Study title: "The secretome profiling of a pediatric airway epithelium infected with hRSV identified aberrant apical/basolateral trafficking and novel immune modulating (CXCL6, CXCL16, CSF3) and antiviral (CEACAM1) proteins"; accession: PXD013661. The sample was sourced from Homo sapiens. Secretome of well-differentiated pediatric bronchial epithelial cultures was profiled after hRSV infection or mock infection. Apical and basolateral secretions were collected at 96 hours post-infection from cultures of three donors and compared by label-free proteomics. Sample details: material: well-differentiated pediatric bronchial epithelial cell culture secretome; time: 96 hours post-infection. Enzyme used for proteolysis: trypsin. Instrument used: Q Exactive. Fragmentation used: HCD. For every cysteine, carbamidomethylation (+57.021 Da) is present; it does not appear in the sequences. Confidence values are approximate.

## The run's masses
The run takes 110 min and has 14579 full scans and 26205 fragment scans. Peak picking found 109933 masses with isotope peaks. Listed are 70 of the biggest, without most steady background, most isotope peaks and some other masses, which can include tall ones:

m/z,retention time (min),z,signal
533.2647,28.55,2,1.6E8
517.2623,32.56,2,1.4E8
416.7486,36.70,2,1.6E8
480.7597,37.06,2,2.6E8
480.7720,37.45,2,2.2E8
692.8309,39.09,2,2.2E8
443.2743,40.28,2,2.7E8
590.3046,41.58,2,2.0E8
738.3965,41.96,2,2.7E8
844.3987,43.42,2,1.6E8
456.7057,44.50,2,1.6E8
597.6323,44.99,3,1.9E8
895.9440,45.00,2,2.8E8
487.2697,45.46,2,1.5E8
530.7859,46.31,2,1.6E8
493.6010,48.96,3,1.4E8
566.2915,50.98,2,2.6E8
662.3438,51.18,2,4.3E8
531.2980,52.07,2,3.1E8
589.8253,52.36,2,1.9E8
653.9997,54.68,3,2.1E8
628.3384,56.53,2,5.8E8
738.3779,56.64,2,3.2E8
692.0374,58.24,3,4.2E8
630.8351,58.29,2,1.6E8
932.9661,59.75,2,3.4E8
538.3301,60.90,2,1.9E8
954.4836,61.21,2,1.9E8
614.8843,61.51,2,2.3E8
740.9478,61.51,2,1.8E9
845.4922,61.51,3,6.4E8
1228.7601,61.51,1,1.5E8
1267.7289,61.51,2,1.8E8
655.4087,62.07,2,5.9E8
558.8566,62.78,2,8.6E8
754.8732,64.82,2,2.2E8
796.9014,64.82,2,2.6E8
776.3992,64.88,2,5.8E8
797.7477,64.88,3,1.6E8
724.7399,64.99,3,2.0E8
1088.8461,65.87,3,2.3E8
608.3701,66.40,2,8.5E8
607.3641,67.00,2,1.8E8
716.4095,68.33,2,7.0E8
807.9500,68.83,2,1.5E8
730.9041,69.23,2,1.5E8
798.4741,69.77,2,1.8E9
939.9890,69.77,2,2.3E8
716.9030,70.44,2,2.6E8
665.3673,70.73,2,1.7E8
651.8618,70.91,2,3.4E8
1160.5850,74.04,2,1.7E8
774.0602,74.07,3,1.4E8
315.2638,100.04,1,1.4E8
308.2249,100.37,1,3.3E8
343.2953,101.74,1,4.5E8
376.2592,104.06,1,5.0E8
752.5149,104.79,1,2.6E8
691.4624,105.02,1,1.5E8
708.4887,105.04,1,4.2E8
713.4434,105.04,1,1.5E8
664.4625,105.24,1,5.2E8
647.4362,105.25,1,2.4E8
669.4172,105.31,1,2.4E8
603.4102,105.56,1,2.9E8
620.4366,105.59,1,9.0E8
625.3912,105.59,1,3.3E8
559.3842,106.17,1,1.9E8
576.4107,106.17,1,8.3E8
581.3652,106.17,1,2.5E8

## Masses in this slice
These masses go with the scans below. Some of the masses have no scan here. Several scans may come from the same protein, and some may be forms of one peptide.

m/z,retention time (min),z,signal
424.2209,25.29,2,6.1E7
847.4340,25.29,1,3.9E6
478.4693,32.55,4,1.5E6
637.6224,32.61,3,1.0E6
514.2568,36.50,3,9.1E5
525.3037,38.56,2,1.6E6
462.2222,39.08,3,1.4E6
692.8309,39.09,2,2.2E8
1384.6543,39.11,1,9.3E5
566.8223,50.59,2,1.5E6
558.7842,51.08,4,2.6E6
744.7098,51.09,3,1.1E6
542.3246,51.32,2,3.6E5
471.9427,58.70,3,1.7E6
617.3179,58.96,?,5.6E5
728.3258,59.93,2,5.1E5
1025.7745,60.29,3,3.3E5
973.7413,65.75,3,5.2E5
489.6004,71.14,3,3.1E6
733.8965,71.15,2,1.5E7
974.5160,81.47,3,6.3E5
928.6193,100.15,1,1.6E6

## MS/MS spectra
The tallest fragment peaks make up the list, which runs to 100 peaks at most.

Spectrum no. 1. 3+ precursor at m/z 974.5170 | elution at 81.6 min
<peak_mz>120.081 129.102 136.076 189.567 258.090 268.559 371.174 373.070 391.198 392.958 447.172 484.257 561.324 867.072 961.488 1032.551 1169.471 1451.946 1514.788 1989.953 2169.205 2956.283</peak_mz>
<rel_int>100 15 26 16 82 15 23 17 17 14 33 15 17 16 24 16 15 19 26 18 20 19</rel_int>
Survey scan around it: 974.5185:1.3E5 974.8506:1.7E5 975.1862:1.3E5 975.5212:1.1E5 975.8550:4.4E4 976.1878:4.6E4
Peaks accounted for: none made
Proposed sequence: no peptide assigned

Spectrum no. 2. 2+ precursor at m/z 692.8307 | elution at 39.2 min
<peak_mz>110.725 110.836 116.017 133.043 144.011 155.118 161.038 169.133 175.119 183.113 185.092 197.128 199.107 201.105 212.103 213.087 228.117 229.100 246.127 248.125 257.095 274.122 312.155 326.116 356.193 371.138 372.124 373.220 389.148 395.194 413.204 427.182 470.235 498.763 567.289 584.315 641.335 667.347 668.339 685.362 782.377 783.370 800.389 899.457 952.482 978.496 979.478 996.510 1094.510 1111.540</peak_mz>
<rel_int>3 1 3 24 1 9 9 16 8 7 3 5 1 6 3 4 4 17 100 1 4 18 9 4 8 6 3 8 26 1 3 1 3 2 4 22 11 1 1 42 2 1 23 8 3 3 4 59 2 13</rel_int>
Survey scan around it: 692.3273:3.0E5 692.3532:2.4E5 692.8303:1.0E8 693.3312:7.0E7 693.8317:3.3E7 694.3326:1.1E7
Peaks accounted for: a1 at 133.04 | internal PV-CO at 169.13 | y1 at 175.12 | internal DP-CO at 185.09 | internal PV at 197.13 | internal TP at 199.11 | internal PN at 212.10 | internal DP at 213.09 | a2 at 246.13 | b2 at 274.12 | internal DPV at 312.16 | y3-NH3 at 356.19 | b3-H2O at 371.14 | y3 at 373.22 | b3 at 389.15 | internal PVDT at 413.20 | internal DPVD at 427.18 | y4-NH3 at 470.24 | y9^2 at 498.76 | y5-NH3 at 567.29 | y5 at 584.32 | y6-H2O at 667.35 | y6-NH3 at 668.34 | y6 at 685.36 | y7-H2O at 782.38 | y7-NH3 at 783.37 | y7 at 800.39 | y8 at 899.46 | y9-H2O at 978.50 | y9-NH3 at 979.48 | y9 at 996.51 | y10-NH3 at 1094.51 | y10 at 1111.54
Proposed sequence: CLDPVDTPNPTR (firm)
Protein: Antileukoproteinase (SLPI, P03973)

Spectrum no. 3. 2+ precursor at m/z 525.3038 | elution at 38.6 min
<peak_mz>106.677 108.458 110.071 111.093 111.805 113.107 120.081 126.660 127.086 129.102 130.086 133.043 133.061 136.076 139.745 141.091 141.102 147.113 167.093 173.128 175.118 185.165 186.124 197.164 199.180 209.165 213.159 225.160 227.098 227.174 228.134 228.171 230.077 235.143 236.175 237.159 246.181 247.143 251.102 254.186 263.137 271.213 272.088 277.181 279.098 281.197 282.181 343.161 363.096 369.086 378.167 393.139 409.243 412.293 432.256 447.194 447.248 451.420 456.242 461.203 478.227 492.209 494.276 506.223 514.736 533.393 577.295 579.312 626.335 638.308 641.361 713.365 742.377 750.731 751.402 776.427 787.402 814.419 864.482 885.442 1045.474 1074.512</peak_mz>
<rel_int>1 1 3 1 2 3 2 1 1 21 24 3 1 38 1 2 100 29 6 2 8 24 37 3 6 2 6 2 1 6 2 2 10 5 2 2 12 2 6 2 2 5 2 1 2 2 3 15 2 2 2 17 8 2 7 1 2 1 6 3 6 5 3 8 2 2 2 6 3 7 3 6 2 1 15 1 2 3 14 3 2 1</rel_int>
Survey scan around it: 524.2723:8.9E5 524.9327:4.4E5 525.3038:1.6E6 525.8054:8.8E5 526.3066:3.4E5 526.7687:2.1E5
Peaks accounted for: y1-H2O at 129.10 | y1-NH3 at 130.09 | y1 at 147.11 | b2 at 186.12 | a3 at 271.21 | b3-H2O at 281.20 | b3-NH3 at 282.18 | b4 at 412.29 | internal SEM[+15.9949]K at 492.21 | y5 at 638.31 | y6 at 751.40 | y7 at 864.48
Proposed sequence: KGLLSEM[+15.9949]KK (good)
Protein: Solute carrier family 35 member G2 (SLC35G2, Q8TBE7)

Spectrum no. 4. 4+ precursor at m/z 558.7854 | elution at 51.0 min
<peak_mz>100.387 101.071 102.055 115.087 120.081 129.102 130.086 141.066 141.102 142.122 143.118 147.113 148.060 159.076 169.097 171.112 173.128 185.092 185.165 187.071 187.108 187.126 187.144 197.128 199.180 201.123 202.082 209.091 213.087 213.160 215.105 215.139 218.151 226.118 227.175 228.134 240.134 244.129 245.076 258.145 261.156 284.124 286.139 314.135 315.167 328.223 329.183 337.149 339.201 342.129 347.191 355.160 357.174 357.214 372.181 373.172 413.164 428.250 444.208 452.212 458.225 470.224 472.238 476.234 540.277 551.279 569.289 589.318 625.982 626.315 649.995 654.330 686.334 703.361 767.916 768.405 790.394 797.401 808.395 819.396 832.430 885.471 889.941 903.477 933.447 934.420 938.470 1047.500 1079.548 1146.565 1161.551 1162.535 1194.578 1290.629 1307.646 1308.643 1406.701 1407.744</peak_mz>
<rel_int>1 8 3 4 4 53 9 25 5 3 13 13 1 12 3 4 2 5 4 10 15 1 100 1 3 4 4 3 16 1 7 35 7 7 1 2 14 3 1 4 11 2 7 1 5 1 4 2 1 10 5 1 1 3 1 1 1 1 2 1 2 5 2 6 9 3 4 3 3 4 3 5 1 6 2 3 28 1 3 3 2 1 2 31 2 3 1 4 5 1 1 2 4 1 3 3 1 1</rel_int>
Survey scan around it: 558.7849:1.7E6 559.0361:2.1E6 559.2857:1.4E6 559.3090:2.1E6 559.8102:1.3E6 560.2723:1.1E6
Peaks accounted for: imm(Q) at 101.07 | imm(E) at 102.06 | imm(F) at 120.08 | y1-H2O at 129.10 | y1-NH3 at 130.09 | y1 at 147.11 | a2 at 201.12 | y2 at 218.15 | a3 at 329.18 | y3 at 347.19 | b3 at 357.17 | y4-H2O at 458.23 | y4 at 476.23 | y5 at 589.32 | y16^3 at 625.98 | y16^3 M+1 at 626.32 | y6-NH3 at 686.33 | y6 at 703.36 | y16^2 at 938.47
Proposed sequence: LDQDESFSQRLPLNIEEAK (good)
Protein: Apoptotic protease-activating factor 1 (APAF1, O14727)

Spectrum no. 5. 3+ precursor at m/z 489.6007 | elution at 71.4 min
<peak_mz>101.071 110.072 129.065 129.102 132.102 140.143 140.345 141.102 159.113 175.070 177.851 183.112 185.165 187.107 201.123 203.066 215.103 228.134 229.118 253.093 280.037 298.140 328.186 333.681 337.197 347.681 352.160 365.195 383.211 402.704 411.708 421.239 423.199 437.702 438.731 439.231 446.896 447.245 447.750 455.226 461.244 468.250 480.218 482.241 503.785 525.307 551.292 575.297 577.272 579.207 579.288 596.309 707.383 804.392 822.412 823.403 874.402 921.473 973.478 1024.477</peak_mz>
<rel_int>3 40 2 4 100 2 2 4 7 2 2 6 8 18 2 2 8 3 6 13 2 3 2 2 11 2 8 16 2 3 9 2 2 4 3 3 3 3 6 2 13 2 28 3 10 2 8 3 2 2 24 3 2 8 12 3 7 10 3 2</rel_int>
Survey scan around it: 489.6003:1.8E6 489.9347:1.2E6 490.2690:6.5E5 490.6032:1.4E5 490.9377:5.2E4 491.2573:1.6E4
Peaks accounted for: a2 at 101.07 | imm(H) at 110.07 | b2 at 129.07 | y1 at 132.10 | internal SV-CO at 159.11 | internal DS-CO at 175.07 | internal SV at 187.11 | internal LD-CO at 201.12 | internal DS at 203.07 | internal DV at 215.10 | b3 at 228.13 | internal LD at 229.12 | internal HD at 253.09 | internal DVL at 328.19 | a4 at 337.20 | internal VHD at 352.16 | b4 at 365.20 | b8-H2O^2 at 402.70 | b8^2 at 411.71 | internal AVHD at 423.20 | b9^2 at 461.24 | b5 at 480.22 | a6 at 551.29 | b11^2 at 575.30 | b6 at 579.29 | b7 at 707.38 | b8-H2O at 804.39 | b8 at 822.41 | b9 at 921.47
Proposed sequence: GAVHDVKDVLDSVL (firm)
Protein: Dermcidin (DCD, P81605), a common contaminant

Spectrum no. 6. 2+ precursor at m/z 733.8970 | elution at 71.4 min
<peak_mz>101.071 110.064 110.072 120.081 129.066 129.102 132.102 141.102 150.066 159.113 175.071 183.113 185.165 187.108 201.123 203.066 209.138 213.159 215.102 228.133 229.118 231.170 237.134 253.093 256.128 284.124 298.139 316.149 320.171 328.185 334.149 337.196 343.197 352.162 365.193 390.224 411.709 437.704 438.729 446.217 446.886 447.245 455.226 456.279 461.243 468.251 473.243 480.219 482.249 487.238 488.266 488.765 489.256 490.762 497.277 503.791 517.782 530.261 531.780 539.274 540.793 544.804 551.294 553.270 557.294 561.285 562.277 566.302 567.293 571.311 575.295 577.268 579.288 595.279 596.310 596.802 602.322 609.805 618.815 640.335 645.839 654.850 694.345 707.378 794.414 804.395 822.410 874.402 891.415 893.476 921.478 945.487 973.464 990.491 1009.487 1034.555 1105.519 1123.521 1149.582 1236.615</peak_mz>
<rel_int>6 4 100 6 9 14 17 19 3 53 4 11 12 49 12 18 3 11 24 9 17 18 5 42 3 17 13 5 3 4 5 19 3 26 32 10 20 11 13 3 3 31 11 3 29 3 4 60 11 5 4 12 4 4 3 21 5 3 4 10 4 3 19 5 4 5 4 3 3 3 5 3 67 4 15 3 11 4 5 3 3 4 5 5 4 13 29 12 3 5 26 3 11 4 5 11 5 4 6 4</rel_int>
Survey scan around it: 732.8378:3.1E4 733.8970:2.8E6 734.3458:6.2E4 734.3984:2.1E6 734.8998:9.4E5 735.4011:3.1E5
The same neutral mass as scan 5, in a different charge state and at about the same time. Recurring here: scan 5's b6, b7, b8, b8^2, b9, b9^2, b11^2 and y1.
Peaks accounted for: a2 at 101.07 | imm(H) at 110.07 | b2 at 129.07 | y1 at 132.10 | internal SV-CO at 159.11 | internal DS-CO at 175.07 | internal SV at 187.11 | internal LD-CO at 201.12 | internal DS at 203.07 | internal VH-CO at 209.14 | y2-H2O at 213.16 | internal DV at 215.10 | b3 at 228.13 | internal LD at 229.12 | y2 at 231.17 | internal VH at 237.13 | internal HD at 253.09 | internal LDS-H2O at 298.14 | internal LDS at 316.15 | internal DVL at 328.19 | a4 at 337.20 | internal DVK at 343.20 | internal VHD at 352.16 | b4 at 365.19 | b8^2 at 411.71 | internal KDVL at 456.28 | b9^2 at 461.24 | b5 at 480.22 | b10^2 at 517.78 | a6 at 551.29 | b6-H2O at 561.29 | b11^2 at 575.30 | b6 at 579.29 | b12-H2O^2 at 609.81 | b12^2 at 618.82 | b7 at 707.38 | a8 at 794.41 | b8-H2O at 804.40 | b8 at 822.41 | a9 at 893.48 | b9 at 921.48 | b10 at 1034.56 | b11 at 1149.58 | b12 at 1236.62
Proposed sequence: GAVHDVKDVLDSVL (firm)
Protein: Dermcidin (DCD, P81605), a common contaminant

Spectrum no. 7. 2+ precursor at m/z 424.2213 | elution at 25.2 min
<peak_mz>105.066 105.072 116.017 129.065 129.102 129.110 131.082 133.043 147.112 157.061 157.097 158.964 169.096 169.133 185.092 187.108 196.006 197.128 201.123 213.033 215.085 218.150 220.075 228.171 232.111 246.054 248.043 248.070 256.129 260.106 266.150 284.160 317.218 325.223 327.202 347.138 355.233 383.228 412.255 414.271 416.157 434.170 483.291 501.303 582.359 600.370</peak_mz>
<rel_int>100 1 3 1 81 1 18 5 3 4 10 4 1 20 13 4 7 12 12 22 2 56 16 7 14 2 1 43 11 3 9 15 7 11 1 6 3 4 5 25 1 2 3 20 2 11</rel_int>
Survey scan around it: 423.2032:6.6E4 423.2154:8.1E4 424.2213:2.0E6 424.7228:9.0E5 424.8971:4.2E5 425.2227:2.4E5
Peaks accounted for: imm(C(cam)) at 133.04 | y2-NH3 at 201.12 | y2 at 218.15 | a2 at 220.08 | b2 at 248.07 | internal VSP-H2O at 266.15 | internal VSP at 284.16 | y3 at 317.22 | internal PVK at 325.22 | b3 at 347.14 | internal VSPV at 383.23 | internal SPVK at 412.26 | y4 at 414.27 | b4-H2O at 416.16 | b4 at 434.17 | y5-H2O at 483.29 | y5 at 501.30 | y6-H2O at 582.36 | y6 at 600.37
Proposed sequence: SCVSPVKA (firm)
Protein: Antileukoproteinase (SLPI, P03973)

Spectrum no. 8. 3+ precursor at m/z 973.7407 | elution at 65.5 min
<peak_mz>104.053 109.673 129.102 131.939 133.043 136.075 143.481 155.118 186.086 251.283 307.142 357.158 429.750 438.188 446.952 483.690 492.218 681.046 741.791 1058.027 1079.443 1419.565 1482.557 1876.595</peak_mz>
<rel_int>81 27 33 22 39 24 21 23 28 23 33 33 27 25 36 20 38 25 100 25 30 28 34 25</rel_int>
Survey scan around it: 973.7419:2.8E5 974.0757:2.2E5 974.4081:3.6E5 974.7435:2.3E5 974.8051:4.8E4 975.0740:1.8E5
Peaks accounted for: imm(M) at 104.05 | y1-H2O at 129.10 | a1 at 133.04 | imm(Y) at 136.08 | internal GQ at 186.09 | y2 at 307.14 | b3 at 357.16 | y4 at 492.22 | y12^2 at 741.79 | y12 at 1482.56
Proposed sequence: CPVTYGQCLMLNPPNFCEMDGQCK (tentative)
Protein: Antileukoproteinase (SLPI, P03973), if the peptide is right

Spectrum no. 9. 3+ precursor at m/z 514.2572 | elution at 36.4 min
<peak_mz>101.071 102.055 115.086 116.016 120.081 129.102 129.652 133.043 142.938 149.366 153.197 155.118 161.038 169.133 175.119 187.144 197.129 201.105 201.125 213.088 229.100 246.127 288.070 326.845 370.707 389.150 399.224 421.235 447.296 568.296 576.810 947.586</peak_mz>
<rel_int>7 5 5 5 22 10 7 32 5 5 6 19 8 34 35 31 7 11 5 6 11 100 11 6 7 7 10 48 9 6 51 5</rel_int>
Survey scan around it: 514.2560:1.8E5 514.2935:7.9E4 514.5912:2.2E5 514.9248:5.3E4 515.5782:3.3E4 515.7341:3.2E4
Against scan 2, the neutral mass is about 156.10 Da heavier. The peaks in common include that scan's b3 and y1. Shifted by that mass, divided by the ion's charge: scan 2's y9^2 to 576.81 (y10^2 here).
Peaks accounted for: a1 at 133.04 | internal PV-CO at 169.13 | y1 at 175.12 | internal PV at 197.13 | internal DP at 213.09 | a2 at 246.13 | b3 at 389.15 | y7^2 at 421.24 | y10-NH3^2 at 568.30 | y10^2 at 576.81
Proposed sequence: CLDPVDTPNPTRR (good)
Protein: Antileukoproteinase (SLPI, P03973)

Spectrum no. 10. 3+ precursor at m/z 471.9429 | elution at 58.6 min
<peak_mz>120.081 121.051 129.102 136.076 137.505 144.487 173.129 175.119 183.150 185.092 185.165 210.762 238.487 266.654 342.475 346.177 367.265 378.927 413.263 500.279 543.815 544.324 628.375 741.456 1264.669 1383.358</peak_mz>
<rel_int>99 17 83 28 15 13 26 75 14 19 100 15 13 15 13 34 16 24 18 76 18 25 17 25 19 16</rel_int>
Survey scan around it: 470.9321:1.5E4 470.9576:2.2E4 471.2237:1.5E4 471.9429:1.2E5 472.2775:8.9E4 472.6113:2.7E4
Peaks accounted for: none made
Proposed sequence: not identified

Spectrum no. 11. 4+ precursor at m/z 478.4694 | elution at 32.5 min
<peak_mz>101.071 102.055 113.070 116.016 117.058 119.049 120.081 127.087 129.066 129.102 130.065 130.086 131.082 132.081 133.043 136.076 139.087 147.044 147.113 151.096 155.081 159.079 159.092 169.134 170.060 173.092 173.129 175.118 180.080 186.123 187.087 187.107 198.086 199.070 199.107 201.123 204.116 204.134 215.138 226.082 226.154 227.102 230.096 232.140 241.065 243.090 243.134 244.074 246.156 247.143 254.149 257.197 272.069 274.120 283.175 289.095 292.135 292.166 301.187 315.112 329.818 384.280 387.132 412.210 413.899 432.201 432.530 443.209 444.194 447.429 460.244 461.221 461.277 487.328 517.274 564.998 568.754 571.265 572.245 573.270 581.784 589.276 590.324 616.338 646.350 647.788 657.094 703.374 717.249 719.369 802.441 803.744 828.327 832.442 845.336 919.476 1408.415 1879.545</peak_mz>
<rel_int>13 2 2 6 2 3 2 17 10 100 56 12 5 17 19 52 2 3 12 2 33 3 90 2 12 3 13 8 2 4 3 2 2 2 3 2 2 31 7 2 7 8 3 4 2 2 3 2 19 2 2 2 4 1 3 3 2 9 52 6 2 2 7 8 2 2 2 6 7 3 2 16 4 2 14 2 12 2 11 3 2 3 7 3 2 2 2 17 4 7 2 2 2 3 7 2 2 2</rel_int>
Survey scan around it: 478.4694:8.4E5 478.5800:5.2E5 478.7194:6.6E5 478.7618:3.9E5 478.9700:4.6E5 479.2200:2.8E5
Peaks accounted for: imm(Q) at 101.07 | imm(E) at 102.06 | y1-H2O at 129.10 | y1-NH3 at 130.09 | imm(C(cam)) at 133.04 | imm(Y) at 136.08 | y1 at 147.11 | y3^2 at 151.10 | imm(W) at 159.09 | y2-H2O at 186.12 | y2-NH3 at 187.11 | y2 at 204.13 | y3-H2O at 283.18 | b2 at 292.17 | y3 at 301.19 | internal CPG at 315.11 | internal PEC at 387.13 | y4-H2O at 443.21 | y4-NH3 at 444.19 | y4 at 461.22 | b9^2 at 568.75 | y5-NH3 at 572.25 | y5 at 589.28 | b5 at 646.35 | internal PECQSD at 717.25
Proposed sequence: YKKPECQSDWQCPGK (firm)
Protein: Antileukoproteinase (SLPI, P03973)

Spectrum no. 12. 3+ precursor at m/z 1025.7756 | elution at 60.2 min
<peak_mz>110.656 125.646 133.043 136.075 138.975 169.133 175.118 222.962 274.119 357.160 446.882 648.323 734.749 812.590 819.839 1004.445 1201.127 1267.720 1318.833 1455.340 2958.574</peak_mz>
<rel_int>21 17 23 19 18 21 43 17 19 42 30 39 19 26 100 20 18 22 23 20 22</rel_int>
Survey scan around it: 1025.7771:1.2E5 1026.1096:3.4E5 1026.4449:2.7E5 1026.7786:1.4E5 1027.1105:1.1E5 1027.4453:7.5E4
Peaks accounted for: a1 at 133.04 | imm(Y) at 136.08 | y1 at 175.12 | internal CL at 274.12 | b3 at 357.16 | y5 at 648.32 | y13^2 at 819.84
Proposed sequence: CPVTYGQCLMLNPPNFCEMDGQCKR (tentative)
Protein: Antileukoproteinase (SLPI, P03973), if the peptide is right

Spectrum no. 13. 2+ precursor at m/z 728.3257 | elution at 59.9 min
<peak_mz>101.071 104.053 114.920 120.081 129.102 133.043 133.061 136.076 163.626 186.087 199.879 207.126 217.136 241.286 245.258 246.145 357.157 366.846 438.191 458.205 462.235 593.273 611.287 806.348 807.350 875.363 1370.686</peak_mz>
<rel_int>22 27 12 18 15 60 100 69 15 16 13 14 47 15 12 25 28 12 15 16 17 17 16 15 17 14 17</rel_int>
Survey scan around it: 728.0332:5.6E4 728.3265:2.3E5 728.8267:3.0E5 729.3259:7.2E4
Peaks accounted for: imm(Q) at 101.07 | imm(M) at 104.05 | a1 at 133.04 | y1 at 133.06 | imm(Y) at 136.08 | internal GQ at 186.09 | y2 at 246.15 | b3 at 357.16 | b4 at 458.21 | b7 at 806.35
Proposed sequence: CPVTYGQCLMLN (good)
Protein: Antileukoproteinase (SLPI, P03973)

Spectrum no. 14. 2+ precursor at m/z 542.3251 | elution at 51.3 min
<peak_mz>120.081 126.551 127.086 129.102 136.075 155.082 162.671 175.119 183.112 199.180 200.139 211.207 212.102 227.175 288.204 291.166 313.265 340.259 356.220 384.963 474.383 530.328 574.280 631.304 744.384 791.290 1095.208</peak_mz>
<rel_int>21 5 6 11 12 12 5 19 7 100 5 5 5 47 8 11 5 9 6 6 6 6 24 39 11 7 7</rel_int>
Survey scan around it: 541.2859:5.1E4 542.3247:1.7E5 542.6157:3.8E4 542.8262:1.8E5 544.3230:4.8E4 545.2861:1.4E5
Peaks accounted for: internal GP-CO at 127.09 | y1-H2O at 129.10 | internal GP at 155.08 | a2 at 199.18 | internal GPG at 212.10 | b2 at 227.18 | y3 at 291.17 | b3 at 340.26 | y6 at 574.28 | y7 at 631.30 | y8 at 744.38
Proposed sequence: LLLLGPGESGK (firm)
Protein: Guanine nucleotide-binding protein subunit alpha-15 (GNA15, P30679)

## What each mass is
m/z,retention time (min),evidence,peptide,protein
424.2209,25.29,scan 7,SCVSPVKA,SLPI
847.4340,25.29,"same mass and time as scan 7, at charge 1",SCVSPVKA,SLPI
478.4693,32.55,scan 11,YKKPECQSDWQCPGK,SLPI
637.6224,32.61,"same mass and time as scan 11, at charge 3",YKKPECQSDWQCPGK,SLPI
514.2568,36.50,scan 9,CLDPVDTPNPTRR,SLPI
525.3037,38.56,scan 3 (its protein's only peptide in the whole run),KGLLSEM[+15.9949]KK,SLC35G2 (rests on one peptide)
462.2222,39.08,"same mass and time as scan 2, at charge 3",CLDPVDTPNPTR,SLPI
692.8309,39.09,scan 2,CLDPVDTPNPTR,SLPI
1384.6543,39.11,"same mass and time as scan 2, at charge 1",CLDPVDTPNPTR,SLPI
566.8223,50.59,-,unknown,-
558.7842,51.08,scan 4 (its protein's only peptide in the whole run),LDQDESFSQRLPLNIEEAK,APAF1 (rests on one peptide)
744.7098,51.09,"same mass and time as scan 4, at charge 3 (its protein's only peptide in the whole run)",LDQDESFSQRLPLNIEEAK,APAF1 (rests on one peptide)
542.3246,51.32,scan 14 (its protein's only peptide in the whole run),LLLLGPGESGK,GNA15 (rests on one peptide)
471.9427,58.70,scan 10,unknown,-
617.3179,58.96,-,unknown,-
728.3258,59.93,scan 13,CPVTYGQCLMLN,SLPI
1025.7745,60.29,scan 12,CPVTYGQCLMLNPPNFCEMDGQCKR (uncertain),"SLPI, if the peptide is right"
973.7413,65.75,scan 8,CPVTYGQCLMLNPPNFCEMDGQCK (uncertain),"SLPI, if the peptide is right"
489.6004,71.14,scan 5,GAVHDVKDVLDSVL,"DCD, a contaminant"
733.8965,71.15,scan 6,GAVHDVKDVLDSVL,"DCD, a contaminant"
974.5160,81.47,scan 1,unknown,-
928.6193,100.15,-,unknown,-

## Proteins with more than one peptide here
- Scans 2, 7, 9, 11 and 13: 5 peptides of Antileukoproteinase (SLPI, P03973). These scans cover residues 46-60, 72-84, 89-100 and 125-132 of its 132 residues. Scans 8 and 12 may belong here too.